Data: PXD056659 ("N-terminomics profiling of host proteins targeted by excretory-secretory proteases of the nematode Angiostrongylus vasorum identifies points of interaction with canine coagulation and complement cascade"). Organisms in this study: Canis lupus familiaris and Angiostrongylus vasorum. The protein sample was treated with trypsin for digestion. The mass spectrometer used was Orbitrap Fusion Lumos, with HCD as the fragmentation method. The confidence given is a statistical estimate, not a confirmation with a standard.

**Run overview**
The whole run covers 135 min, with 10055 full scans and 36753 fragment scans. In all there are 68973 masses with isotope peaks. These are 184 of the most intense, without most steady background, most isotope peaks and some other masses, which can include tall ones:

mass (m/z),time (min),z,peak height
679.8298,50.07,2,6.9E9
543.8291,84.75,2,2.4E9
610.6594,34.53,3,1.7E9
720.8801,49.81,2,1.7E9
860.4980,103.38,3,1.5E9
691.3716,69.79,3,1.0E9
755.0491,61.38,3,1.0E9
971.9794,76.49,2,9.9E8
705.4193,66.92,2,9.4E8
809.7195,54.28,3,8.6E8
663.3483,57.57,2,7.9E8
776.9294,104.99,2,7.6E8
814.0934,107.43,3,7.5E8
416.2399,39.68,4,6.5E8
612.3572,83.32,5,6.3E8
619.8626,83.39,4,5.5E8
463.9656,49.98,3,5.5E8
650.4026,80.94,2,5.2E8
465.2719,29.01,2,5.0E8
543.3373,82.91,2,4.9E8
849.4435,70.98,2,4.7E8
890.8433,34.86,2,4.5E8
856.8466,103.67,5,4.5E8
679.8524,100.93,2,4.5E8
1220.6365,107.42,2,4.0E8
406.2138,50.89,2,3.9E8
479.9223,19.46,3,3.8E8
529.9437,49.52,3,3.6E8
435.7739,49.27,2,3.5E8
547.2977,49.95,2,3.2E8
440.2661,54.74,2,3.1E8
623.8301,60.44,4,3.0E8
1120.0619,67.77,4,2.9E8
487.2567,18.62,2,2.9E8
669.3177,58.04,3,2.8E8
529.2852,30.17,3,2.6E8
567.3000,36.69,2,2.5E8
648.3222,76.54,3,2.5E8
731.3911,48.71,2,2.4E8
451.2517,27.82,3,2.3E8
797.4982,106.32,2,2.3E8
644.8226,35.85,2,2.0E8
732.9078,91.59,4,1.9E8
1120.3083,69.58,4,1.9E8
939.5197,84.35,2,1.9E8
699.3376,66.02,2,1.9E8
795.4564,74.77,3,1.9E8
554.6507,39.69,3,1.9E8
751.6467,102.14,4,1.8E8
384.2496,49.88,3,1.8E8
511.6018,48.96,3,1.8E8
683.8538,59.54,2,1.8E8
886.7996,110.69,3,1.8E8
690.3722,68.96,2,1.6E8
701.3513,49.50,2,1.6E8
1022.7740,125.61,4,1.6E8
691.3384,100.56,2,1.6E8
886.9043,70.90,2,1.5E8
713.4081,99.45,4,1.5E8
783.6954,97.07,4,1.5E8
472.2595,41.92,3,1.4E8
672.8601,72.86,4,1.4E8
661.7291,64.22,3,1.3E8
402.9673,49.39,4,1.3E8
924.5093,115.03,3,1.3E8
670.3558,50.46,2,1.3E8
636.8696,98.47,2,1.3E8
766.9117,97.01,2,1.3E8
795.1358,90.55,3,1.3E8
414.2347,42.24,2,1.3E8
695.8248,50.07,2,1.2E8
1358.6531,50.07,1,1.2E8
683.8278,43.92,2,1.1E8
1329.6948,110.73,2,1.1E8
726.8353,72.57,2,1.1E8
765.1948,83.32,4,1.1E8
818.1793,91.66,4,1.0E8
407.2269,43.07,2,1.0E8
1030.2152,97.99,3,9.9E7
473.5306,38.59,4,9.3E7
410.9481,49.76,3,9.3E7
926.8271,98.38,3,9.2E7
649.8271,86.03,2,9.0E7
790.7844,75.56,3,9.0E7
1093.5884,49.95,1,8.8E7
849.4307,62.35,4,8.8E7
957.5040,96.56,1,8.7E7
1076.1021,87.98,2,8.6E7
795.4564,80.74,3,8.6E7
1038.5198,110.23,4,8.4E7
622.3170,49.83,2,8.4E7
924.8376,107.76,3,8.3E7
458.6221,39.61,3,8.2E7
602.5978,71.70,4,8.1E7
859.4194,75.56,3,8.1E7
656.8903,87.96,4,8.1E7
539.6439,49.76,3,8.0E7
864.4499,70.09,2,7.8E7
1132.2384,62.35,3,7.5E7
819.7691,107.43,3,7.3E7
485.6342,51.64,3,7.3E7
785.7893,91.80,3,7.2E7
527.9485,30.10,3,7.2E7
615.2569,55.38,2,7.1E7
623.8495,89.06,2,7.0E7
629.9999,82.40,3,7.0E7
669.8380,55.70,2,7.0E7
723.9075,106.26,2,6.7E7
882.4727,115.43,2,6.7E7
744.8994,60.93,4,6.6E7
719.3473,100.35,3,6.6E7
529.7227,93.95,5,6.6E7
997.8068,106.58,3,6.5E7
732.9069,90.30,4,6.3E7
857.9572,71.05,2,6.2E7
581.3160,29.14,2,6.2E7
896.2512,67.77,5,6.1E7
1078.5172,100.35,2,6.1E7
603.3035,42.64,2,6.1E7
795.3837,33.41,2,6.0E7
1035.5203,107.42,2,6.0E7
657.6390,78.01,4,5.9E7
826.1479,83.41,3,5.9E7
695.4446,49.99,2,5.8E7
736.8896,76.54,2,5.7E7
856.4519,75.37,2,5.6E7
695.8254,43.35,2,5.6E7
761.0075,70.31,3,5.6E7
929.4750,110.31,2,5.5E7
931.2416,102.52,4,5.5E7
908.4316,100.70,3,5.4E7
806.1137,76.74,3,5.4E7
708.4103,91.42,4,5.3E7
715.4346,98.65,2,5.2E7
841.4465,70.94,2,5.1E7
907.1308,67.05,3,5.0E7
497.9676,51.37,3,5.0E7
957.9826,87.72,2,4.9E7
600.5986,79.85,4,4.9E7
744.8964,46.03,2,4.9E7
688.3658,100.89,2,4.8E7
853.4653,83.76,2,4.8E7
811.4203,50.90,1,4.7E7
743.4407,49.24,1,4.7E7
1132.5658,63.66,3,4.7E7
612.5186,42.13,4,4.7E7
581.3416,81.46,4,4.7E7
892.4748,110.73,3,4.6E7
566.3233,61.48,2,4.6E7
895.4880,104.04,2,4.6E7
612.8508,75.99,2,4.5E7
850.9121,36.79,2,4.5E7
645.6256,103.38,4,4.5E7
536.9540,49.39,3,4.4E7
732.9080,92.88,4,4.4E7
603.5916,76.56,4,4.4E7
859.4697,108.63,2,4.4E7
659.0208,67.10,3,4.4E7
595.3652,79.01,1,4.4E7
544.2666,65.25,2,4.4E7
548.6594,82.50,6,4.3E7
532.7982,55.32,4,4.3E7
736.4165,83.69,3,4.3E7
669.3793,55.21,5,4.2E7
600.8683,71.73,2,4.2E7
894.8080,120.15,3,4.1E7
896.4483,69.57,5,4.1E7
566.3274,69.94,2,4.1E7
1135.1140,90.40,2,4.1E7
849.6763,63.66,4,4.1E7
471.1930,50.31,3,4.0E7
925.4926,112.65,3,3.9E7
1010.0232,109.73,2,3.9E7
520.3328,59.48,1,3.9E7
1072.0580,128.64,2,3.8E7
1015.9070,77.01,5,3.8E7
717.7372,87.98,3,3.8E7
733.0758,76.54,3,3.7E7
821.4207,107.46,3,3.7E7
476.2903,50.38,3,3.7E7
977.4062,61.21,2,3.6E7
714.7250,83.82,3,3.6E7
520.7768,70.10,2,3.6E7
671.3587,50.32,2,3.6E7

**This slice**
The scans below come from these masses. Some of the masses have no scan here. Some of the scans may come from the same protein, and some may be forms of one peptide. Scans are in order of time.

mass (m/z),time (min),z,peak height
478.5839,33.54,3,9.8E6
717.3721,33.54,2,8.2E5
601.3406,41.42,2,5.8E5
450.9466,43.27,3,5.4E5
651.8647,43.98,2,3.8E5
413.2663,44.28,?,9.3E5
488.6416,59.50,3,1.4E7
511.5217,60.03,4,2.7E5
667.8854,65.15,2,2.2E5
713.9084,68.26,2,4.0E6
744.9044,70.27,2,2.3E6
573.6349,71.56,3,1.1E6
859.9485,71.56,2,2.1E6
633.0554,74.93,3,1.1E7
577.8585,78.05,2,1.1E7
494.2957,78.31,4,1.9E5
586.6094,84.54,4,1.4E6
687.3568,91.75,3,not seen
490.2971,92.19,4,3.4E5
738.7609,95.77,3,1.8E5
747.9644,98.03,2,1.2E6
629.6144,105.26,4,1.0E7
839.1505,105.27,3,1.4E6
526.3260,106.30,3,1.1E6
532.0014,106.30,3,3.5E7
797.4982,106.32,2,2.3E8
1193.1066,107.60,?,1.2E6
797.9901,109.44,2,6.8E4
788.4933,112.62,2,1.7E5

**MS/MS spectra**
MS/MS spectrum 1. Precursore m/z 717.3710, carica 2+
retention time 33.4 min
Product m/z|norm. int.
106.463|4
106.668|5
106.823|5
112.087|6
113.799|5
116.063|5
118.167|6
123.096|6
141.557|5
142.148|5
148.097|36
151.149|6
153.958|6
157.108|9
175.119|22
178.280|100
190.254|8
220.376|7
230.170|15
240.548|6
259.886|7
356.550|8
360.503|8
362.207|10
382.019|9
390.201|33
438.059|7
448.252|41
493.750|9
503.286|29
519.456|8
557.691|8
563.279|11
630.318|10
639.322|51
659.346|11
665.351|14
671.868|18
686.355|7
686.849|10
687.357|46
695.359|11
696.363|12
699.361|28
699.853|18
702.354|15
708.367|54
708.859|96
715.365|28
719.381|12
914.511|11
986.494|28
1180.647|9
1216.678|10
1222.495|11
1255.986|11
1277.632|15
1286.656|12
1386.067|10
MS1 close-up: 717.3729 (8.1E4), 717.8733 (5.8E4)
Assignments: Imm-R-NH3 at 112.087, y1-H2O at 157.108, y1 at 175.119, tag ion at 230.170, a1 at 362.207, b1 at 390.201, y4 at 448.252, b6++ at 493.750, b2 at 503.286, y5 at 563.279, b9++ at 630.318, y6-NH3 at 702.354, parent-H2O++ at 708.367, parent-NH3++ at 708.859, b4 at 715.365, y6 at 719.381, b6 at 986.494
ID: (tmt)-C(cam)LPDRDTATR (very strong, 99%)
Source protein: Prothrombin (F2, A0A8C0PX10, Canis lupus)

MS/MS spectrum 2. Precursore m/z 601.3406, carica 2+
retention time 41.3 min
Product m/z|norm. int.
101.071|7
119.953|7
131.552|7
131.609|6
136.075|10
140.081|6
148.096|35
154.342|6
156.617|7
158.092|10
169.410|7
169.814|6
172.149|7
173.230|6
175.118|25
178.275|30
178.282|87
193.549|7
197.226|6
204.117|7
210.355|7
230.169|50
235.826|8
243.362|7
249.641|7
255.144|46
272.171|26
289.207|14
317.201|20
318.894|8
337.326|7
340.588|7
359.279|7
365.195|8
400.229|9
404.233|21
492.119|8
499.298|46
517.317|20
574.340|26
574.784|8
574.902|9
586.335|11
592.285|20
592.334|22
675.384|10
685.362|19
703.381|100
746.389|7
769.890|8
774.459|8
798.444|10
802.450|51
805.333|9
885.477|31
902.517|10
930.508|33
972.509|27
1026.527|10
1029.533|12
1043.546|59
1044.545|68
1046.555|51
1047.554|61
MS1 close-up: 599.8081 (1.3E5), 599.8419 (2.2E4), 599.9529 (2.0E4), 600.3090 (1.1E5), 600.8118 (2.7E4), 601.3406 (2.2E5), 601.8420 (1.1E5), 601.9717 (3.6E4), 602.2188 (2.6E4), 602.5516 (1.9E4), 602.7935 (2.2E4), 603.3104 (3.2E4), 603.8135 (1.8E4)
Assignments: Imm-Q at 101.071, y1-NH3 at 158.092, y1 at 175.118, tag ion at 230.169, y2-NH3 at 255.144, y2 at 272.171, a1 at 289.207, b1 at 317.201, y3 at 400.229, b2 at 404.233, y4 at 499.298, b3 at 517.317, b4 at 574.340, parent-H2O++ at 592.334, a5 at 675.384, y6 at 685.362, b5 at 703.381, a6 at 774.459, y7 at 798.444, b6 at 802.450, y8 at 885.477, a7 at 902.517, b7 at 930.508
ID: (tmt)-SSIGEVQPR (very strong, 99%)
Source protein: Prothrombin (F2, A0A8C0PX10, Canis lupus)

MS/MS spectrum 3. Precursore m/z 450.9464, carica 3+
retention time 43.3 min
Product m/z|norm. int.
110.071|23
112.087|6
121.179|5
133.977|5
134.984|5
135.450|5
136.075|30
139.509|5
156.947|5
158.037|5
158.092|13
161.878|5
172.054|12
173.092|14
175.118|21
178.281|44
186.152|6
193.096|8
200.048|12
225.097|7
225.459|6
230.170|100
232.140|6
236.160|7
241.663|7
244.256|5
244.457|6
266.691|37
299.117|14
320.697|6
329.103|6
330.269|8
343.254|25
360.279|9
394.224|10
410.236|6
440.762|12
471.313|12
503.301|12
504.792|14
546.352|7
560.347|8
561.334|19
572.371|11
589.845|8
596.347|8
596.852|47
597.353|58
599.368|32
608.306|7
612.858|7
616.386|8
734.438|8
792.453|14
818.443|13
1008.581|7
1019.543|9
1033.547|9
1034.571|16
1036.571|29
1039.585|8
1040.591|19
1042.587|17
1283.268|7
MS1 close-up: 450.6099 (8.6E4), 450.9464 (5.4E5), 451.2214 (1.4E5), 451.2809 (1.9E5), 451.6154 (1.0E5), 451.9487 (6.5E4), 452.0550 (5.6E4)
Assignments: Imm-R-NH3 at 112.087, Imm-Y at 136.075, y1-NH3 at 158.092, y1 at 175.118, tag ion at 230.170, y2 at 232.140, b1 at 343.254, y6++ at 440.762, b2 at 471.313, y7++ at 504.792, b6++ at 560.347, y3-NH3 at 572.371, b4 at 599.368, y5-NH3 at 792.453, y7 at 1008.581
ID: (tmt)-LQAGYK(tmt)GR (very strong, 98%)
Source protein: Prothrombin (F2, A0A8C0PX10, Canis lupus)

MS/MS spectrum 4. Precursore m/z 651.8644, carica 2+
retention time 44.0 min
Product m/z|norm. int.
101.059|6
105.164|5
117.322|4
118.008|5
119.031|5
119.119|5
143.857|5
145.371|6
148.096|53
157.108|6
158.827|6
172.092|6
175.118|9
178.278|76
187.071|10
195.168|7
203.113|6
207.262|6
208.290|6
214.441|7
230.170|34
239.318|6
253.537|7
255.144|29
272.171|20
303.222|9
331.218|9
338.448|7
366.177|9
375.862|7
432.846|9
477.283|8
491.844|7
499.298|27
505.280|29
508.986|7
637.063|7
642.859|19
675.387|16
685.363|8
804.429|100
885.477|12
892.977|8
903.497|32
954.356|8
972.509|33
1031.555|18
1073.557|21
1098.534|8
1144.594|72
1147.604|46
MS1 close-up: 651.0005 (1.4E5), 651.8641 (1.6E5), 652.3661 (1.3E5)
Compared with scan 2, the neutral mass is about 101.05 Da heavier. Recurring here: that scan's y1, y2, y4, y6 and y8. Moved by the same mass: scan 2's b2 to 505.280 (b3 here), b4 to 675.387 (b5 here), b5 to 804.429 (b6 here), b6 to 903.497 (b7 here), b7 to 1031.555 (b8 here).
Assignments: y1-H2O at 157.108, y1 at 175.118, internal-GE at 187.071, tag ion at 230.170, y2-NH3 at 255.144, y2 at 272.171, a1 at 303.222, b1 at 331.218, a3 at 477.283, y4 at 499.298, b3 at 505.280, parent-H2O++ at 642.859, b5 at 675.387, y6 at 685.363, b6 at 804.429, y8 at 885.477, b7 at 903.497, y9 at 972.509, b8 at 1031.555
ID: (tmt)-TSSIGEVQPR (very strong, 99%)
Source protein: Prothrombin (F2, A0A8C0PX10, Canis lupus)

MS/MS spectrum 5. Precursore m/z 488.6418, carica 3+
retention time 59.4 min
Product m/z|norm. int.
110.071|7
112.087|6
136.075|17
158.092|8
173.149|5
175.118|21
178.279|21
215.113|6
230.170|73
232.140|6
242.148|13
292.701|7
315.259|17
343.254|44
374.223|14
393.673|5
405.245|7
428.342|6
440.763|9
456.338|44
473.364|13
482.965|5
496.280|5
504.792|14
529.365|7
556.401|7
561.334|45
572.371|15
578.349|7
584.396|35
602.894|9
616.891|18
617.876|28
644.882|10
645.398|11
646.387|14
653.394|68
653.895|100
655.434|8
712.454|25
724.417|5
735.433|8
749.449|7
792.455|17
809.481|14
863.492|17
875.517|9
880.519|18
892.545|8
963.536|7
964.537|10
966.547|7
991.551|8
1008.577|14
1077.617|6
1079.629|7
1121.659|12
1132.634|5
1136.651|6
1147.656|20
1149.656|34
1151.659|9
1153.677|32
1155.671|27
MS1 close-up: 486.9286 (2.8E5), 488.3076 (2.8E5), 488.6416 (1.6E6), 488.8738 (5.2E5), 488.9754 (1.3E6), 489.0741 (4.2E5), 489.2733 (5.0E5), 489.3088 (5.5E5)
Relative to scan 3, this peptide measures about 113.09 Da heavier. Recurring here: that scan's b1, y1, y2, y6++, y7 and y7++. Moved by the same mass, divided by the ion's charge: that scan's b2 to 584.396 (b3 here), b4 to 712.454 (b5 here), b6++ to 616.891 (b7++ here).
Assignments: Imm-R-NH3 at 112.087, Imm-Y at 136.075, y1-NH3 at 158.092, y1 at 175.118, y2-NH3 at 215.113, tag ion at 230.170, y2 at 232.140, internal-LQ at 242.148, a1 at 315.259, b1 at 343.254, y5++ at 405.245, a2 at 428.342, y6++ at 440.763, b2 at 456.338, parent-NH3+++ at 482.965, y7-NH3++ at 496.280, y7++ at 504.792, a3 at 556.401, y8++ at 561.334, y3-NH3 at 572.371, internal-GYK(tmt) at 578.349, b3 at 584.396, b7++ at 616.891, b8++ at 645.398, b4 at 655.434, b5 at 712.454, y4-NH3 at 735.433, y5-NH3 at 792.455, y5 at 809.481, y6-NH3 at 863.492, b6 at 875.517, y6 at 880.519, y7-NH3 at 991.551, y7 at 1008.577, y8 at 1121.659
ID: (tmt)-LLQAGYK(tmt)GR (very strong, 99%)
Source protein: Prothrombin (F2, A0A8C0PX10, Canis lupus)

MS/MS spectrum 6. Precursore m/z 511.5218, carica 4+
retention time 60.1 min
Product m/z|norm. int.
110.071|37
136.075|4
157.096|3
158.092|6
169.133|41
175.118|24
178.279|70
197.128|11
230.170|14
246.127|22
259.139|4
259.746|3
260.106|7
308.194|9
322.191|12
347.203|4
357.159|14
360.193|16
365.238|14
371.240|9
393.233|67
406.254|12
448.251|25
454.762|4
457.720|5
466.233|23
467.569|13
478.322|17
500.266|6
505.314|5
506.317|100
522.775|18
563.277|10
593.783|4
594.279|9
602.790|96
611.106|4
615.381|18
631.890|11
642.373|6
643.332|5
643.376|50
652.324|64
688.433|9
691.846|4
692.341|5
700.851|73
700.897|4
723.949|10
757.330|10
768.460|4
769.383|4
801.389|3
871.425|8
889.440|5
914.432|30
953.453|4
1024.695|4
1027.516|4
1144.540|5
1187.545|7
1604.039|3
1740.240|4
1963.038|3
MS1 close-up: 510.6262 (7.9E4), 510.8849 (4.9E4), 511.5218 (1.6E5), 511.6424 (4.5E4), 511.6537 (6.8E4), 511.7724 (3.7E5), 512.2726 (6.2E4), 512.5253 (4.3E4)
Compared with scan 1, the neutral mass is about 609.33 Da heavier. Recurring here: scan 1's y1, y4 and y5.
Assignments: Imm-H at 110.071, Imm-Y at 136.075, y1-NH3 at 158.092, internal-PV-CO at 169.133, y1 at 175.118, internal-PV at 197.128, tag ion at 230.170, y2-NH3 at 259.139, internal-VC(cam) at 260.106, b3++ at 322.191, y3 at 347.203, internal-PVC(cam) at 357.159, y6++ at 360.193, a1 at 365.238, b1 at 393.233, y4 at 448.251, y8-NH3++ at 457.720, y8++ at 466.233, y12+++ at 467.569, a2 at 478.322, b6++ at 500.266, b2 at 506.317, y9++ at 522.775, y5 at 563.277, y10-H2O++ at 593.783, y10-NH3++ at 594.279, y10++ at 602.790, a3 at 615.381, b3 at 643.376, y11++ at 652.324, y12-H2O++ at 691.846, y12-NH3++ at 692.341, y12++ at 700.851, y13++ at 769.383, y8-NH3 at 914.432, y9-NH3 at 1027.516, y10-NH3 at 1187.545
ID: (tmt)-YIHPVC(cam)LPDRDTATR (very strong, 99%)
Source protein: Prothrombin (F2, A0A8C0PX10, Canis lupus)

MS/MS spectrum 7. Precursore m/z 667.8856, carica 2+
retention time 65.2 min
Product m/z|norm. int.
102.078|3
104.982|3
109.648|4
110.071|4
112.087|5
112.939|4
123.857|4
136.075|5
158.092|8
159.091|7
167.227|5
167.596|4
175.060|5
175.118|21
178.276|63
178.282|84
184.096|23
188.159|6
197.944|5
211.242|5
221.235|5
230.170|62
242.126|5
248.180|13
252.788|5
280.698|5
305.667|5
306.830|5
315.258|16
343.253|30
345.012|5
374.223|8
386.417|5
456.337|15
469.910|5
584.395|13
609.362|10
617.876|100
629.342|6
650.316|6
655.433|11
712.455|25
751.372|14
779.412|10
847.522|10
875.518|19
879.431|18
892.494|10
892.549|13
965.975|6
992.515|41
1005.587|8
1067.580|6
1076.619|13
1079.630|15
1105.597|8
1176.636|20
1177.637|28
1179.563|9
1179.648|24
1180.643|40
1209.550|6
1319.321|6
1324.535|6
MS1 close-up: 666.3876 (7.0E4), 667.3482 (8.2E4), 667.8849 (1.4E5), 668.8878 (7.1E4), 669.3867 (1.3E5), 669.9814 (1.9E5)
Compared with scan 5, this peptide measures about 129.15 Da lighter. Shared peaks include that scan's b1, b2, b3, b4, b5, b6 and y1. Moved by the same mass: that scan's y6 to 751.372, y7 to 879.431, y8 to 992.515.
Assignments: Imm-R-NH3 at 112.087, Imm-Y at 136.075, y1-NH3 at 158.092, y1 at 175.118, tag ion at 230.170, a1 at 315.258, b1 at 343.253, b2 at 456.337, b3 at 584.395, b4 at 655.433, b5 at 712.455, y6 at 751.372, a6 at 847.522, b6 at 875.518, y7 at 879.431, y8 at 992.515
ID: (tmt)-LLQAGYK(succ)GR (strong, 90%)
Source protein: Prothrombin (F2, A0A8C0PX10, Canis lupus)

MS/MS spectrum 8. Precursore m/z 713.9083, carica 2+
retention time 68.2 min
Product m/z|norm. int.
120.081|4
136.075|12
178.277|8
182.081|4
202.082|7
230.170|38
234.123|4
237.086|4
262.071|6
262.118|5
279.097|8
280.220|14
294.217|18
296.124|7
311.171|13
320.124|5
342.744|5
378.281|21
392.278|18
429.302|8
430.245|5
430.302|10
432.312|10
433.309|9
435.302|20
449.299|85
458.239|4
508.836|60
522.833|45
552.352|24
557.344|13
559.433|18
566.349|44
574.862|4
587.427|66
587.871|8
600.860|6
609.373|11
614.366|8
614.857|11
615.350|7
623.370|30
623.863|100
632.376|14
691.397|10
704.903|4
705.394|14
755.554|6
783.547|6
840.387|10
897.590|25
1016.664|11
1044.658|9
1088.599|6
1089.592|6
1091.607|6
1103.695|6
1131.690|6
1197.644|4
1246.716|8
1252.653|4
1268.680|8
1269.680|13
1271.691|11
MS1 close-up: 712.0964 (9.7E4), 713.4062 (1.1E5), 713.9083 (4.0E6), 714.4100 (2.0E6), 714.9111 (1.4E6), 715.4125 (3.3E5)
Assignments: Imm-F at 120.081, Imm-Y at 136.075, y1 at 182.081, internal-SN at 202.082, tag ion at 230.170, internal-NF-CO at 234.123, internal-NF at 262.118, y2-NH3 at 279.097, y2 at 296.124, internal-PVN at 311.171, b4++ at 449.299, internal-PVNF at 458.239, b5++ at 522.833, b6-H2O++ at 557.344, a1 at 559.433, b6++ at 566.349, b1 at 587.427, b7-H2O++ at 614.366, b7-NH3++ at 614.857, b7++ at 623.370, parent-H2O++ at 704.903, parent-NH3++ at 705.394, a3 at 755.554, b3 at 783.547, y7 at 840.387, b4 at 897.590, a5 at 1016.664, b5 at 1044.658, a6 at 1103.695, b6 at 1131.690
ID: (tmt)-K(tmt)PVNFSNY (very strong, 98%)
Source protein: Prothrombin (F2, A0A8C0PX10, Canis lupus)

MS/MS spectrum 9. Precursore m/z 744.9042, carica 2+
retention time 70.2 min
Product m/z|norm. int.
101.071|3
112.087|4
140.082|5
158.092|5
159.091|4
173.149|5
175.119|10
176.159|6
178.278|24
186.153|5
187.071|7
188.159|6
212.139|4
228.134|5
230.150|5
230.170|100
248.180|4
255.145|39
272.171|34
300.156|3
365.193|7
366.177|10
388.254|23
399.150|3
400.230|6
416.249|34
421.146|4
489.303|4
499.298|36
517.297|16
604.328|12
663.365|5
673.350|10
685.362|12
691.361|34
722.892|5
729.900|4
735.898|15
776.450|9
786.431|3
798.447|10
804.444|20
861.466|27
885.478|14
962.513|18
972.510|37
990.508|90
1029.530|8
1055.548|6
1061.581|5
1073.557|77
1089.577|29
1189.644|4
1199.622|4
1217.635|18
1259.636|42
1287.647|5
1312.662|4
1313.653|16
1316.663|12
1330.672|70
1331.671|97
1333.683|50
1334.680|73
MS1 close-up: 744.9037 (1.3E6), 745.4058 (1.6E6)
Relative to scan 4, this peptide measures about 186.08 Da heavier. The peaks in common include scan 4's y1, y2, y4, y6, y8 and y9. Moved by the same mass: that scan's b1 to 517.297 (b2 here), b3 to 691.361 (b4 here), b5 to 861.466 (b6 here), b6 to 990.508 (b7 here), b7 to 1089.577 (b8 here).
Assignments: Imm-Q at 101.071, Imm-R-NH3 at 112.087, y1-NH3 at 158.092, Imm-W at 159.091, y1 at 175.119, internal-GE at 187.071, internal-VQ at 228.134, tag ion at 230.170, y2-NH3 at 255.145, y2 at 272.171, internal-IGE at 300.156, a1 at 388.254, y3 at 400.230, b1 at 416.249, a2 at 489.303, y4 at 499.298, b2 at 517.297, b3 at 604.328, a4 at 663.365, b4-H2O at 673.350, y6 at 685.362, b4 at 691.361, parent-H2O++ at 735.898, a5 at 776.450, b5-H2O at 786.431, y7 at 798.447, b5 at 804.444, b6 at 861.466, y8 at 885.478, a7 at 962.513, y9 at 972.510, b7 at 990.508, y10-H2O at 1055.548, a8 at 1061.581, y10 at 1073.557, b8 at 1089.577, a9 at 1189.644, b9-H2O at 1199.622, b9 at 1217.635
ID: (tmt)-WTSSIGEVQPR (very strong, 99%)
Source protein: Prothrombin (F2, A0A8C0PX10, Canis lupus)

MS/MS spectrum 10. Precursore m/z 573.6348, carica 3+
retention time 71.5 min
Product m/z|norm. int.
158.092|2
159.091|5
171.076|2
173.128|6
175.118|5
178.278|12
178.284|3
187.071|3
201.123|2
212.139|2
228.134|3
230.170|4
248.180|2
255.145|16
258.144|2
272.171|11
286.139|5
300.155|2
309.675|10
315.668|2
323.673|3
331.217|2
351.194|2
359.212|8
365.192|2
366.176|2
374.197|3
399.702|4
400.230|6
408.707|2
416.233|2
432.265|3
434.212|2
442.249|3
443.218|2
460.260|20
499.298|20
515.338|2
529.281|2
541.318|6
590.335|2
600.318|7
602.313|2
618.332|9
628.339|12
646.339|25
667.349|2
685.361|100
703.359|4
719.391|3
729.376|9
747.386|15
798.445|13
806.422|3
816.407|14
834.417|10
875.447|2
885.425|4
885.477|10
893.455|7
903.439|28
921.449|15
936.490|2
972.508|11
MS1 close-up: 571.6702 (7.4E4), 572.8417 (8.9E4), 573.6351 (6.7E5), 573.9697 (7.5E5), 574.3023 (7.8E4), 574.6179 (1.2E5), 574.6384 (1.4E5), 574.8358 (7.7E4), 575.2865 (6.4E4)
Against scan 9, the neutral mass is about 230.09 Da heavier. Shared peaks include that scan's y1, y2, y3, y4, y6, y7, y8 and y9. Moved by the same mass: scan 9's b1 to 646.339 (b3 here), b2 to 747.386 (b4 here), b3 to 834.417 (b5 here), b4 to 921.449 (b6 here).
Assignments: y1-NH3 at 158.092, Imm-W at 159.091, internal-SI-CO at 173.128, y1 at 175.118, internal-GE at 187.071, internal-SI at 201.123, internal-VQ at 228.134, tag ion at 230.170, y2-NH3 at 255.145, internal-SIG at 258.144, y2 at 272.171, internal-GEV at 286.139, internal-IGE at 300.155, a1 at 331.217, b1 at 359.212, y3 at 400.230, a2 at 432.265, b2-H2O at 442.249, b2 at 460.260, y4 at 499.298, y5 at 628.339, b3 at 646.339, y6-H2O at 667.349, y6 at 685.361, a4 at 719.391, b4-H2O at 729.376, b4 at 747.386, y7 at 798.445, a5 at 806.422, b5-H2O at 816.407, b5 at 834.417, y8 at 885.477, a6 at 893.455, b6-H2O at 903.439, b6 at 921.449, y9 at 972.508
ID: (tmt)-ETWTSSIGEVQPR (very strong, 99%)
Source protein: Prothrombin (F2, A0A8C0PX10, Canis lupus)

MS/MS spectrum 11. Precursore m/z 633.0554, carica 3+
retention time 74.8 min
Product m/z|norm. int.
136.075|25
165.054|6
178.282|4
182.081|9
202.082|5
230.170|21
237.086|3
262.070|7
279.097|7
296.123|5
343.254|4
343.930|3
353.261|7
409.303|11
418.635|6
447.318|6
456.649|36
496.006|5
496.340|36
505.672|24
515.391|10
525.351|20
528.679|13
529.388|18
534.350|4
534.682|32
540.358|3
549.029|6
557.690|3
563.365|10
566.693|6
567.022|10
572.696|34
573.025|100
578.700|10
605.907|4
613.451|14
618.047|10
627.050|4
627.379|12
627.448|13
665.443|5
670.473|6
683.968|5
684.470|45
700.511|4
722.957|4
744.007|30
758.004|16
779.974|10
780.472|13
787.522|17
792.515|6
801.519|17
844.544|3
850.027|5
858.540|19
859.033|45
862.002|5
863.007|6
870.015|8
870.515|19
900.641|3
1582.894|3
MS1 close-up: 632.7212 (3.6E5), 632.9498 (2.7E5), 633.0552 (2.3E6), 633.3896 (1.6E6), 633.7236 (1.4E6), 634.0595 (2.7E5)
Relative to scan 8, the neutral mass is about 470.34 Da heavier. Recurring here: scan 8's y1 and y2. Moved by the same mass, divided by the ion's charge: scan 8's b4++ to 684.470 (b6++ here), b5++ to 758.004 (b7++ here), b6++ to 801.519 (b8++ here), b7++ to 858.540 (b9++ here).
Assignments: Imm-Y at 136.075, y1 at 182.081, tag ion at 230.170, y2-NH3 at 279.097, y2 at 296.123, b1 at 343.254, b3++ at 529.388, parent-H2O+++ at 627.050, parent-NH3+++ at 627.379, b5++ at 627.448, b6++ at 684.470, b2 at 700.511, b7++ at 758.004, b8-H2O++ at 792.515, b8++ at 801.519, b9-NH3++ at 850.027, b9++ at 858.540
ID: (tmt)-LK(tmt)K(tmt)PVNFSNY (very strong, 99%)
Source protein: Prothrombin (F2, A0A8C0PX10, Canis lupus)

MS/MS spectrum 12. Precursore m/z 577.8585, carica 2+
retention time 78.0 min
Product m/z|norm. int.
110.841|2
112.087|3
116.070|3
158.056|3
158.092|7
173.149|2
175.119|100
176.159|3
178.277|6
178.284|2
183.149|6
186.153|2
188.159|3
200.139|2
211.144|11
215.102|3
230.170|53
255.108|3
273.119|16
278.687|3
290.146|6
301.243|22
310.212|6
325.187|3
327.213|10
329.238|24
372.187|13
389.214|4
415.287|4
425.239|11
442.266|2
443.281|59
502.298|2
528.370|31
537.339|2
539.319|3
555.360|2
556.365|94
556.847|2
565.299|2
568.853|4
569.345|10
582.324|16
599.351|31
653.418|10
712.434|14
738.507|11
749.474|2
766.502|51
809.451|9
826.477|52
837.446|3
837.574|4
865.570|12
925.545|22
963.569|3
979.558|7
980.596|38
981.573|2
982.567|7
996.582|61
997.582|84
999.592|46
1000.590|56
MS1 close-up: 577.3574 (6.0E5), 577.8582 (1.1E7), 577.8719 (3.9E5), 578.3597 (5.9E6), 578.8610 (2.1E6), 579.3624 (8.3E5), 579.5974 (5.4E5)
Assignments: Imm-R-NH3 at 112.087, y1-NH3 at 158.092, y1 at 175.119, internal-LP-CO at 183.149, internal-LP at 211.144, internal-VD at 215.102, tag ion at 230.170, y2-NH3 at 273.119, y2 at 290.146, a1 at 301.243, internal-PIV at 310.212, internal-NLP at 325.187, b1 at 329.238, y3-NH3 at 372.187, y3 at 389.214, a2 at 415.287, internal-PIVD at 425.239, b2 at 443.281, y4 at 502.298, a3 at 528.370, b3 at 556.365, parent-H2O++ at 568.853, parent-NH3++ at 569.345, y5-NH3 at 582.324, y5 at 599.351, b4 at 653.418, y6 at 712.434, a5 at 738.507, b5-NH3 at 749.474, b5 at 766.502, y7-NH3 at 809.451, y7 at 826.477, a6 at 837.574, b6 at 865.570, b7-NH3 at 963.569, b7 at 980.596
ID: (tmt)-VNLPIVDR (very strong, 99%)
Source protein: Prothrombin (F2, A0A8C0PX10, Canis lupus)

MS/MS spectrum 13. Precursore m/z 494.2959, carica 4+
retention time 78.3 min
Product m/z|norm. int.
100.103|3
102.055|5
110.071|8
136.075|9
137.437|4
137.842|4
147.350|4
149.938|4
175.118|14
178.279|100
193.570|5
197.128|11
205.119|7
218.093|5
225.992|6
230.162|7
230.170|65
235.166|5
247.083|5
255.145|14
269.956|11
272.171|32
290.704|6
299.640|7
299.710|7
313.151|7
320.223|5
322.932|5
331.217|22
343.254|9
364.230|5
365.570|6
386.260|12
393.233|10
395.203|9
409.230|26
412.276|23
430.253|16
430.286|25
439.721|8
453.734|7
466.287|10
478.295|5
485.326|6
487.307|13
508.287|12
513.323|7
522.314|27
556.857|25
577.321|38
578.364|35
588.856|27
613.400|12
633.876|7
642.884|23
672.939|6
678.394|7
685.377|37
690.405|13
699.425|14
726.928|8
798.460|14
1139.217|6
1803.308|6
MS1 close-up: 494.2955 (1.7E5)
Assignments: Imm-E at 102.055, Imm-H at 110.071, Imm-Y at 136.075, y1 at 175.118, y3++ at 205.119, tag ion at 230.170, y2-NH3 at 255.145, y2 at 272.171, b1 at 343.254, y3 at 409.230, b2-H2O at 412.276, b2 at 430.286, parent-CH4SO++++ at 478.295, internal-EK(tmt) at 487.307, b3-CH4SO at 513.323, y4 at 522.314, b3 at 577.321, y7++ at 578.364, b6++ at 588.856, y8-H2O++ at 633.876, y8++ at 642.884, y5 at 685.377, b4 at 690.405, y9++ at 699.425, b8++ at 726.928, y6 at 798.460
ID: (tmt)-ISM(ox)LEK(tmt)IYIHPR (very strong, 99%)
Source protein: Prothrombin (F2, A0A8C0PX10, Canis lupus)

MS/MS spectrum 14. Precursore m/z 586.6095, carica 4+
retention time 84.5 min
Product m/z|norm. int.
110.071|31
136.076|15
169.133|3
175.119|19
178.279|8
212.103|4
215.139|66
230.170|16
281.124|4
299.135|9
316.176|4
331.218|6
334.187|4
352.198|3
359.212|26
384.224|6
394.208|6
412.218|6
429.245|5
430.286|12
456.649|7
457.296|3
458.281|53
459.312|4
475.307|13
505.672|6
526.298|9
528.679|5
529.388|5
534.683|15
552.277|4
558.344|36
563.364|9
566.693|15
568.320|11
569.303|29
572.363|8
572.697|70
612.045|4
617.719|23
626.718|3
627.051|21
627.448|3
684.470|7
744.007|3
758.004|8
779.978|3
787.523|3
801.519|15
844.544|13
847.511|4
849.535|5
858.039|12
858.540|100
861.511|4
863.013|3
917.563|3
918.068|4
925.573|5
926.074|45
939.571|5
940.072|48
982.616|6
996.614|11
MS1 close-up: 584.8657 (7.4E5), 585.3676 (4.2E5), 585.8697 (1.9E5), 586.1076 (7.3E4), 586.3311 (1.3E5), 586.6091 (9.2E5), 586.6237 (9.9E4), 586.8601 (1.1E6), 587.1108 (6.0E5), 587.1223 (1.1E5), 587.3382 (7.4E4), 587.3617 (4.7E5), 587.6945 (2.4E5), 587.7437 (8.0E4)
Compared with scan 11, this peptide measures about 446.26 Da heavier. Recurring here: that scan's b3++, b5++, b6++, b7++, b8++ and b9++.
Assignments: Imm-H at 110.071, Imm-Y at 136.076, y2 at 215.139, tag ion at 230.170, y3-H2O at 334.187, y3 at 352.198, b6+++ at 456.649, b7+++ at 505.672, b3++ at 529.388, b8+++ at 534.683, b9+++ at 572.697, b10+++ at 627.051, b5++ at 627.448, b6++ at 684.470, b7++ at 758.004, b8++ at 801.519, b9-H2O++ at 849.535, b9++ at 858.540, b10++ at 940.072, b11++ at 996.614
ID: (tmt)-LK(tmt)K(tmt)PVNFSNYIHPV (very strong, 99%)
Source protein: Prothrombin (F2, A0A8C0PX10, Canis lupus)

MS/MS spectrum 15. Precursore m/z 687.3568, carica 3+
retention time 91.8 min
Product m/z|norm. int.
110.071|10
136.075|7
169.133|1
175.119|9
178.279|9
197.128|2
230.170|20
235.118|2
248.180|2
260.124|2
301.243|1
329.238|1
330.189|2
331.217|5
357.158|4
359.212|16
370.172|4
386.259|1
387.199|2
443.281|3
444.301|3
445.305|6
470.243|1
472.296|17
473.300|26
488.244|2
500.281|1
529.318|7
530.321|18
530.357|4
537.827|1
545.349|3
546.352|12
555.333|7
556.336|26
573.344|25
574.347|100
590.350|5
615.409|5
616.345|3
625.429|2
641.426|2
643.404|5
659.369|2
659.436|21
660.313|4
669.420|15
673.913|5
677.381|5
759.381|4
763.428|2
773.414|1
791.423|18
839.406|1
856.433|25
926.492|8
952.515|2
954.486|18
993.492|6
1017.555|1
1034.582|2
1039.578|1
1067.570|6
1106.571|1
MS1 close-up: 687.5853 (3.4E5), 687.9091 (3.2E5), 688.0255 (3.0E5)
Assignments: Imm-H at 110.071, Imm-Y at 136.075, y1 at 175.119, tag ion at 230.170, a1 at 301.243, b1 at 329.238, internal-PVC(cam) at 357.158, y3-NH3 at 370.172, y3 at 387.199, b2 at 443.281, internal-PVC(cam)L at 470.243, y8-H2O++ at 488.244, y4 at 500.281, b3 at 590.350, b4-H2O at 659.369, y5 at 660.313, b4 at 677.381, y6 at 759.381, a5 at 763.428, b5-H2O at 773.414, b5 at 791.423, y7-NH3 at 839.406, y7 at 856.433, a6 at 926.492, b6 at 954.486, y8 at 993.492, a7 at 1039.578, b7 at 1067.570, y9 at 1106.571
ID: (tmt)-VNFSNYIHPVC(cam)LPDR (very strong, 99%)
Source protein: Prothrombin (F2, A0A8C0PX10, Canis lupus)

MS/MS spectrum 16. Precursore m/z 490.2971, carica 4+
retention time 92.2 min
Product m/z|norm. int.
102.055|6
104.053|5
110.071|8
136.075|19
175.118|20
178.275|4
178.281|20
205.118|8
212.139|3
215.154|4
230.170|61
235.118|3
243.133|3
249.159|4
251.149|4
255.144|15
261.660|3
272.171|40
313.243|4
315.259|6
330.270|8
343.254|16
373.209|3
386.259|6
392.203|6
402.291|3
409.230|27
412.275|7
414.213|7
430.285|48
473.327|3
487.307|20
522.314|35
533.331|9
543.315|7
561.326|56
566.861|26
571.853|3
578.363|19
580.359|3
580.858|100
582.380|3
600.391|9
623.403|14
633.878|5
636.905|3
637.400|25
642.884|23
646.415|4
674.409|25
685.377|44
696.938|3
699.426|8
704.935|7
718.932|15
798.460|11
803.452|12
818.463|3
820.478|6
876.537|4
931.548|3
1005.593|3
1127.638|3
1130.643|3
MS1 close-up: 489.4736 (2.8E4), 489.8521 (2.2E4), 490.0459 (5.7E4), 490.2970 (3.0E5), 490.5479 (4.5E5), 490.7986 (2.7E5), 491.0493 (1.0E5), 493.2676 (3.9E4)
Compared with scan 13, this peptide measures about 16.00 Da lighter. Shared peaks include scan 13's y3, y3++, y4, y5, y6, y7++, y8++ and y9++. Shifted by that mass, divided by the ion's charge: that scan's b3 to 561.326, b4 to 674.409, b6++ to 580.858, b8++ to 718.932.
Assignments: Imm-E at 102.055, Imm-M at 104.053, Imm-H at 110.071, Imm-Y at 136.075, y1 at 175.118, y3++ at 205.118, tag ion at 230.170, internal-HP at 235.118, internal-LE at 243.133, internal-IH at 251.149, y2-NH3 at 255.144, y4++ at 261.660, y2 at 272.171, a1 at 315.259, b1 at 343.254, y3-NH3 at 392.203, a2 at 402.291, y3 at 409.230, b2-H2O at 412.275, internal-YIH at 414.213, b2 at 430.285, internal-EK(tmt) at 487.307, y4 at 522.314, a3 at 533.331, b3-H2O at 543.315, b3 at 561.326, b6-H2O++ at 571.853, y7++ at 578.363, b6++ at 580.858, internal-LEK(tmt)-H2O at 582.380, internal-LEK(tmt) at 600.391, y8-H2O++ at 633.878, b7++ at 637.400, y8++ at 642.884, a4 at 646.415, b4 at 674.409, y5 at 685.377, y9++ at 699.426, b8++ at 718.932, y6 at 798.460, b5 at 803.452
ID: (tmt)-ISMLEK(tmt)IYIHPR (very strong, 99%)
Source protein: Prothrombin (F2, A0A8C0PX10, Canis lupus)

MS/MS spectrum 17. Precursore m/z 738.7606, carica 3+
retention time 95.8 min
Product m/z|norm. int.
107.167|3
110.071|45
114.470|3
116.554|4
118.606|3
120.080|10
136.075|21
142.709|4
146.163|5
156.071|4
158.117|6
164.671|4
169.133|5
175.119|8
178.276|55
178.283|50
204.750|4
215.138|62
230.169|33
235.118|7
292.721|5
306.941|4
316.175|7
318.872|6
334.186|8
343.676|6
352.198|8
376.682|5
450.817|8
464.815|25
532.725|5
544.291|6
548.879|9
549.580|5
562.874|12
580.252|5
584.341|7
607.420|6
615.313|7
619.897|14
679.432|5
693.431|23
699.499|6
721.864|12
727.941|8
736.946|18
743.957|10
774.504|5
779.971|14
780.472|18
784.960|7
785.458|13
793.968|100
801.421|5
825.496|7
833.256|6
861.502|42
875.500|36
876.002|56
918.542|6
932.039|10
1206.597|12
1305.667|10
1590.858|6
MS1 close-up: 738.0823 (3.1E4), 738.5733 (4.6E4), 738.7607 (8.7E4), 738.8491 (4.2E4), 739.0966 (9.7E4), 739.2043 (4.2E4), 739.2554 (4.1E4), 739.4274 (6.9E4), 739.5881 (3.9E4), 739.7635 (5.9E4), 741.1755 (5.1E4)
Compared with scan 14, this peptide measures about 129.15 Da lighter. The peaks in common include scan 14's y2 and y3. Shifted by that mass, divided by the ion's charge: that scan's b3++ to 464.815, b5++ to 562.874, b6++ to 619.897, b7++ to 693.431, b8++ to 736.946.
Assignments: Imm-H at 110.071, Imm-F at 120.080, Imm-Y at 136.075, y2 at 215.138, tag ion at 230.169, internal-HP at 235.118, y3-H2O at 334.186, y3 at 352.198, b3++ at 464.815, b5++ at 562.874, b6++ at 619.897, b7++ at 693.431, b8-H2O++ at 727.941, b8++ at 736.946, b9-H2O++ at 784.960, b9-NH3++ at 785.458, b9++ at 793.968, b10++ at 875.500, b10++ M+1 at 876.002, b11++ at 932.039
ID: (tmt)-LK(succ)K(tmt)PVNFSNYIHPV (strong, 90%)
Source protein: Prothrombin (F2, A0A8C0PX10, Canis lupus)

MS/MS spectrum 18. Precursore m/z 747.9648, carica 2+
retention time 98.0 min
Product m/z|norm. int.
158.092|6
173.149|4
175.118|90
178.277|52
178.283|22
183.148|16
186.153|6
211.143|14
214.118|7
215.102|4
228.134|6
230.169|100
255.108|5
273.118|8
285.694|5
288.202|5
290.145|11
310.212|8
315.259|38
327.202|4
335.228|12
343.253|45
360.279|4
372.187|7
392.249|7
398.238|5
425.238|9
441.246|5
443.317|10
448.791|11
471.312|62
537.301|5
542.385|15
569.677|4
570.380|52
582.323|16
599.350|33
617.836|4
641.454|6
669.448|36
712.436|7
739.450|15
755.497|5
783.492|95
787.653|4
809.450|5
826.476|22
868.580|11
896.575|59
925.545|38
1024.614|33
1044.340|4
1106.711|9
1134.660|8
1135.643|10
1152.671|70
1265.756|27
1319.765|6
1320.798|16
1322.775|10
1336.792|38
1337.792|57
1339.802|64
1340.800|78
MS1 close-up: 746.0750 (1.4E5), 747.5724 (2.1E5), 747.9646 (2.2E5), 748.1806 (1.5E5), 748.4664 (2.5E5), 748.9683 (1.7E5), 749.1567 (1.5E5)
Relative to scan 12, this peptide measures about 340.21 Da heavier. Shared peaks include scan 12's y1, y2, y5, y6 and y7. Moved by the same mass: that scan's b1 to 669.448 (b4 here), b2 to 783.492 (b5 here), b3 to 896.575 (b6 here), b5 to 1106.711 (b8 here), b7 to 1320.798 (b10 here).
Assignments: y1-NH3 at 158.092, y1 at 175.118, internal-LP-CO at 183.148, internal-LP at 211.143, internal-VN at 214.118, internal-VD at 215.102, internal-QV at 228.134, tag ion at 230.169, y2-NH3 at 273.118, y2 at 290.145, internal-PIV at 310.212, a1 at 315.259, internal-QVV at 327.202, b1 at 343.253, y3-NH3 at 372.187, internal-PIVD at 425.238, internal-QVVN at 441.246, a2 at 443.317, b2 at 471.312, a3 at 542.385, b3 at 570.380, y5-NH3 at 582.323, y5 at 599.350, a4 at 641.454, b4 at 669.448, y6 at 712.436, parent-NH3++ at 739.450, a5 at 755.497, b5 at 783.492, y7-NH3 at 809.450, y7 at 826.476, a6 at 868.580, b6 at 896.575, y8 at 925.545, y9 at 1024.614, b8 at 1106.711, y10-H2O at 1134.660, y10-NH3 at 1135.643, y10 at 1152.671, b10 at 1320.798
ID: (tmt)-LQVVNLPIVDR (very strong, 99%)
Source protein: Prothrombin (F2, A0A8C0PX10, Canis lupus)

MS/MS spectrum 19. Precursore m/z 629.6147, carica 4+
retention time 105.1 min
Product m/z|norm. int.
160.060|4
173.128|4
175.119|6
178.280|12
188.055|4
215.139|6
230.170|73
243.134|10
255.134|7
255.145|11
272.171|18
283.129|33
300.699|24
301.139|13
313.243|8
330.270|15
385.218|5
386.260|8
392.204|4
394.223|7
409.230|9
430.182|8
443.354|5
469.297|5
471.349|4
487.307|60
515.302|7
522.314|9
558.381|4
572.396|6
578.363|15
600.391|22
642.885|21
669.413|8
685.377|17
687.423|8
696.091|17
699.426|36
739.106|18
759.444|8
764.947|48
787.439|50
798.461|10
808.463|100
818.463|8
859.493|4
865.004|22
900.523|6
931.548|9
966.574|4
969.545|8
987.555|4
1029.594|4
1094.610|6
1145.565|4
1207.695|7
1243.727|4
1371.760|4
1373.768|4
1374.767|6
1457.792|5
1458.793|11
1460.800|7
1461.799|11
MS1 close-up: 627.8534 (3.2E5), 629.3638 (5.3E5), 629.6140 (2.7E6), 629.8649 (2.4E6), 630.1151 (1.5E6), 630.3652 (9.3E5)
Against scan 16, the neutral mass is about 557.27 Da heavier. Shared peaks include that scan's y2, y3, y4, y5, y6, y7++, y8++ and y9++. Moved by the same mass, divided by the ion's charge: that scan's b1 to 900.523 (b5 here), b2 to 987.555 (b6 here), b6++ to 859.493 (b10++ here).
Assignments: y1 at 175.119, internal-IE-CO at 215.139, tag ion at 230.170, internal-IE at 243.134, y2-NH3 at 255.145, y2 at 272.171, b4-H2O++ at 385.218, y3-NH3 at 392.204, b4++ at 394.223, y3 at 409.230, internal-K(tmt)I-CO at 443.354, internal-EK(tmt)-H2O at 469.297, internal-K(tmt)I at 471.349, internal-EK(tmt) at 487.307, y4 at 522.314, y7++ at 578.363, internal-LEK(tmt) at 600.391, y8++ at 642.885, y5 at 685.377, y9++ at 699.426, a4 at 759.444, y10++ at 764.947, b4 at 787.439, y6 at 798.461, y11++ at 808.463, b10++ at 859.493, y12++ at 865.004, b5 at 900.523, b6-H2O at 969.545, b6 at 987.555
ID: (tmt)-SIEK(succ)ISMLEK(tmt)IYIHPR (strong, 90%)
Source protein: Prothrombin (F2, A0A8C0PX10, Canis lupus)

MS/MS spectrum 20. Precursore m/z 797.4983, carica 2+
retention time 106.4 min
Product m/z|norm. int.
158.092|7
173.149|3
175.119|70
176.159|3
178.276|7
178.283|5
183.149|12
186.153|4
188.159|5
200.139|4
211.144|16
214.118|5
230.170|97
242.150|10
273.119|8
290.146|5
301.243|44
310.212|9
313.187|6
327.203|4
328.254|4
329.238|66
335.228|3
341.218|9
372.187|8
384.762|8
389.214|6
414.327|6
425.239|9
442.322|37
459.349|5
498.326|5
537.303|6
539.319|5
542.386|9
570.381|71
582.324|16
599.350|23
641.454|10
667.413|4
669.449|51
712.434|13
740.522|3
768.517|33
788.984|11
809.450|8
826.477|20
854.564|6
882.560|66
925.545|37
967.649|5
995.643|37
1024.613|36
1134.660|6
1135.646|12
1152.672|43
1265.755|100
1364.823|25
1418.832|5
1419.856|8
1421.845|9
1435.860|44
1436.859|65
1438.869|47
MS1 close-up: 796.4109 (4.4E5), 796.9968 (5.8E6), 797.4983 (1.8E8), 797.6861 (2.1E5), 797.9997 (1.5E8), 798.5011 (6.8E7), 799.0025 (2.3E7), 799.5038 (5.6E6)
Relative to scan 18, the neutral mass is about 99.07 Da heavier. Recurring here: that scan's y1, y2, y5, y6, y7, y8, y9 and y10. Moved by the same mass: that scan's b1 to 442.322 (b2 here), b2 to 570.381 (b3 here), b3 to 669.449 (b4 here), b4 to 768.517 (b5 here), b5 to 882.560 (b6 here).
Assignments: y1-NH3 at 158.092, y1 at 175.119, internal-LP-CO at 183.149, internal-LP at 211.144, internal-VN at 214.118, tag ion at 230.170, internal-LQ at 242.150, y2-NH3 at 273.119, y2 at 290.146, a1 at 301.243, internal-PIV at 310.212, internal-VVN at 313.187, internal-QVV at 327.203, b1 at 329.238, internal-LQV at 341.218, y3-NH3 at 372.187, y3 at 389.214, a2 at 414.327, internal-PIVD at 425.239, b2 at 442.322, a3 at 542.386, b3 at 570.381, y5-NH3 at 582.324, y5 at 599.350, a4 at 641.454, b4 at 669.449, y6 at 712.434, a5 at 740.522, b5 at 768.517, parent-NH3++ at 788.984, y7-NH3 at 809.450, y7 at 826.477, a6 at 854.564, b6 at 882.560, y8 at 925.545, a7 at 967.649, b7 at 995.643, y9 at 1024.613, y10-H2O at 1134.660, y10-NH3 at 1135.646, y10 at 1152.672, y11 at 1265.755
ID: (tmt)-VLQVVNLPIVDR (very strong, 99%)
Source protein: Prothrombin (F2, A0A8C0PX10, Canis lupus)

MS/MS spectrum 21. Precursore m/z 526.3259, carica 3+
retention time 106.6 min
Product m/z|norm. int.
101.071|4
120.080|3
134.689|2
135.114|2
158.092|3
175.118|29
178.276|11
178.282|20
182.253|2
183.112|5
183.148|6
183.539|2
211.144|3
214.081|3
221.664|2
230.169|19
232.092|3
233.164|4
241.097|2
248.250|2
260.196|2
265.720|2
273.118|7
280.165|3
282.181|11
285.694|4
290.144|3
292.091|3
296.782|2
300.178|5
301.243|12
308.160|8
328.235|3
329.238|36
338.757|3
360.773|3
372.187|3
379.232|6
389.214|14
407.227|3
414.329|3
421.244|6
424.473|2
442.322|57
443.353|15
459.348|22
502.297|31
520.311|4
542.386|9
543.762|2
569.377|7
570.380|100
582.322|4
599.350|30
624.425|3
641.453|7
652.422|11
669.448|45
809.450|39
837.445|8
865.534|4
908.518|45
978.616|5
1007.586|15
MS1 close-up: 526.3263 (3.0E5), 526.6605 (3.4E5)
Compared with scan 20, the neutral mass is about 17.03 Da lighter. The peaks in common include scan 20's b1, b2, b3, b4, y1, y2, y3 and y5. Moved by the same mass: that scan's b6 to 865.534, b7 to 978.616, y7 to 809.450, y8 to 908.518, y9 to 1007.586.
Assignments: Imm-Q at 101.071, y1-NH3 at 158.092, y1 at 175.118, internal-LP-CO at 183.148, internal-LP at 211.144, tag ion at 230.169, y2-NH3 at 273.118, y2 at 290.144, y5++ at 300.178, a1 at 301.243, internal-N(-nh3)LP at 308.160, b1 at 329.238, y3-NH3 at 372.187, y3 at 389.214, internal-VN(-nh3)LP at 407.227, a2 at 414.329, internal-N(-nh3)LPI at 421.244, b2 at 442.322, y4 at 502.297, a3 at 542.386, b3 at 570.380, y5-NH3 at 582.322, y5 at 599.350, a4 at 641.453, b4-NH3 at 652.422, b4 at 669.448, y7 at 809.450, b6 at 865.534, y8 at 908.518, b7 at 978.616, y9 at 1007.586
ID: (tmt)-VLQVVN(-nh3)LPIVDR (moderate, 75%)
Source protein: Prothrombin (F2, A0A8C0PX10, Canis lupus), if the peptide is right

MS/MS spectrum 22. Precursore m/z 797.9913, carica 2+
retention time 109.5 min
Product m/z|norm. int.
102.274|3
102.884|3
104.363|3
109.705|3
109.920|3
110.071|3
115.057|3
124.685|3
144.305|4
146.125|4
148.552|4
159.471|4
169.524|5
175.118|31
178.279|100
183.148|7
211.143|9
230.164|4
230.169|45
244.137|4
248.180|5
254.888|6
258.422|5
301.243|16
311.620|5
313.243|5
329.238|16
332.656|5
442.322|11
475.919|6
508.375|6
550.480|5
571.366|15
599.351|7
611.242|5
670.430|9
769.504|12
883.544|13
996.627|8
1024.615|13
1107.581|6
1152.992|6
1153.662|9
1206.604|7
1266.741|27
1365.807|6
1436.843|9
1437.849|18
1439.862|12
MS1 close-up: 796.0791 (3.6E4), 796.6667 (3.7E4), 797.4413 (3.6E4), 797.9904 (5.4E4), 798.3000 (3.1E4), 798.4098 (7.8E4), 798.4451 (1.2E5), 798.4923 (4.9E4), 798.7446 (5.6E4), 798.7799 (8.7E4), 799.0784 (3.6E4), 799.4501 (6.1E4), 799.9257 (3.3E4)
Against scan 20, the neutral mass is about 0.99 Da heavier. Shared peaks include scan 20's b1, b2, y1, y5 and y9. Moved by the same mass: scan 20's b3 to 571.366, b4 to 670.430, b5 to 769.504, b6 to 883.544, b7 to 996.627.
Assignments: y1 at 175.118, tag ion at 230.169, a1 at 301.243, b1 at 329.238, b2 at 442.322, b3 at 571.366, y5 at 599.351, b4 at 670.430, b5 at 769.504, b6 at 883.544, b7 at 996.627, y9 at 1024.615, y10 at 1153.662, y11 at 1266.741
ID: (tmt)-VLQ(deam)VVNLPIVDR (very strong, 99%)
Source protein: Prothrombin (F2, A0A8C0PX10, Canis lupus)

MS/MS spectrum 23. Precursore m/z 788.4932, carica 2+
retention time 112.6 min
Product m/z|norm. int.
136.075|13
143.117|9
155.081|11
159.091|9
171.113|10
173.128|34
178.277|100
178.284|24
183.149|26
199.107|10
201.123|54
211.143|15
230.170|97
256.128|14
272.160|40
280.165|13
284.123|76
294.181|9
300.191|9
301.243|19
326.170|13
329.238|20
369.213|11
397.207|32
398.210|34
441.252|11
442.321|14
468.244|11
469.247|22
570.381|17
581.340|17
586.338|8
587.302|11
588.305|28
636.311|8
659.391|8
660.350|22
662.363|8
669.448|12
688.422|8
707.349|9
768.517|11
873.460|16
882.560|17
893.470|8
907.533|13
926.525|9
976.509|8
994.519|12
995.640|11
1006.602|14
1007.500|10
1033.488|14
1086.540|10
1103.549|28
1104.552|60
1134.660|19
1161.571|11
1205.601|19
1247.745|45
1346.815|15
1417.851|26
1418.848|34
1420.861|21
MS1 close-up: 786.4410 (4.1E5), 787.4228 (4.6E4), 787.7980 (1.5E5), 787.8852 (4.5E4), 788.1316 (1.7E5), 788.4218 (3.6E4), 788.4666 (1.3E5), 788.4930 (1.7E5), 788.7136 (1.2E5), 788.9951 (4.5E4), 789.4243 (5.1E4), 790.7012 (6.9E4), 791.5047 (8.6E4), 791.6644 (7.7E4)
Compared with scan 20, this peptide measures about 18.01 Da lighter. Recurring here: scan 20's b1, b2, b3, b4, b5, b6 and b7. Shifted by that mass: that scan's y5 to 581.340, y8 to 907.533, y9 to 1006.602, y10 to 1134.660, y11 to 1247.745.
Assignments: tag ion at 230.170, a1 at 301.243, b1 at 329.238, b2 at 442.321, b3 at 570.381, y5 at 581.340, b4 at 669.448, b5 at 768.517, b6 at 882.560, y8 at 907.533, b7 at 995.640, y9 at 1006.602, y10 at 1134.660, y11 at 1247.745
ID: (tmt)-VLQVVNLPIVD(-h2o)R (moderate, 80%)
Source protein: Prothrombin (F2, A0A8C0PX10, Canis lupus), if the peptide is right

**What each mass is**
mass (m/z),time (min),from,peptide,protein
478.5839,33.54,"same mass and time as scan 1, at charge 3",(tmt)-C(cam)LPDRDTATR,Prothrombin (A0A8C0PX10)
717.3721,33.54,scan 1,(tmt)-C(cam)LPDRDTATR,Prothrombin (A0A8C0PX10)
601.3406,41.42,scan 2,(tmt)-SSIGEVQPR,Prothrombin (A0A8C0PX10)
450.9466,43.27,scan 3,(tmt)-LQAGYK(tmt)GR,Prothrombin (A0A8C0PX10)
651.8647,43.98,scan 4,(tmt)-TSSIGEVQPR,Prothrombin (A0A8C0PX10)
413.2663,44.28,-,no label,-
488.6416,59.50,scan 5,(tmt)-LLQAGYK(tmt)GR,Prothrombin (A0A8C0PX10)
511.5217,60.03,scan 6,(tmt)-YIHPVC(cam)LPDRDTATR,Prothrombin (A0A8C0PX10)
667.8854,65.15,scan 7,(tmt)-LLQAGYK(succ)GR,Prothrombin (A0A8C0PX10)
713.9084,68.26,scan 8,(tmt)-K(tmt)PVNFSNY,Prothrombin (A0A8C0PX10)
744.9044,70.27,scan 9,(tmt)-WTSSIGEVQPR,Prothrombin (A0A8C0PX10)
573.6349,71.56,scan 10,(tmt)-ETWTSSIGEVQPR,Prothrombin (A0A8C0PX10)
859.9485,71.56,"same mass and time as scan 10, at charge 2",(tmt)-ETWTSSIGEVQPR,Prothrombin (A0A8C0PX10)
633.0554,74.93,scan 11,(tmt)-LK(tmt)K(tmt)PVNFSNY,Prothrombin (A0A8C0PX10)
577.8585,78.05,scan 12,(tmt)-VNLPIVDR,Prothrombin (A0A8C0PX10)
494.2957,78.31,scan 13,(tmt)-ISM(ox)LEK(tmt)IYIHPR,Prothrombin (A0A8C0PX10)
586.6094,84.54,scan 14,(tmt)-LK(tmt)K(tmt)PVNFSNYIHPV,Prothrombin (A0A8C0PX10)
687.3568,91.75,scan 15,(tmt)-VNFSNYIHPVC(cam)LPDR,Prothrombin (A0A8C0PX10)
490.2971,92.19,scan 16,(tmt)-ISMLEK(tmt)IYIHPR,Prothrombin (A0A8C0PX10)
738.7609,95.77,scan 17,(tmt)-LK(succ)K(tmt)PVNFSNYIHPV,Prothrombin (A0A8C0PX10)
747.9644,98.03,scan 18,(tmt)-LQVVNLPIVDR,Prothrombin (A0A8C0PX10)
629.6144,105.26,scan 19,(tmt)-SIEK(succ)ISMLEK(tmt)IYIHPR,Prothrombin (A0A8C0PX10)
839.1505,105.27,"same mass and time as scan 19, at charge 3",(tmt)-SIEK(succ)ISMLEK(tmt)IYIHPR,Prothrombin (A0A8C0PX10)
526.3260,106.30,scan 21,(tmt)-VLQVVN(-nh3)LPIVDR (uncertain),"Prothrombin (A0A8C0PX10), if the peptide is right"
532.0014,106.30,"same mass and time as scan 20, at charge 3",(tmt)-VLQVVNLPIVDR,Prothrombin (A0A8C0PX10)
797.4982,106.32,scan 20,(tmt)-VLQVVNLPIVDR,Prothrombin (A0A8C0PX10)
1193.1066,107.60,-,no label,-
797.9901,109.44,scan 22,(tmt)-VLQ(deam)VVNLPIVDR,Prothrombin (A0A8C0PX10)
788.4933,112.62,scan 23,(tmt)-VLQVVNLPIVD(-h2o)R (uncertain),"Prothrombin (A0A8C0PX10), if the peptide is right"

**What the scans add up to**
- Scans 1, 2, 3, 4, 5, 6, 7, 8, 9, 10, 11, 12, 13, 14, 15, 16, 17, 18, 19, 20 and 22: 17 peptides of Prothrombin (F2, A0A8C0PX10, Canis lupus). These scans cover residues 436-451, 467-499 and 508-532 of its 621 residues. Scans 21 and 23 may belong here too.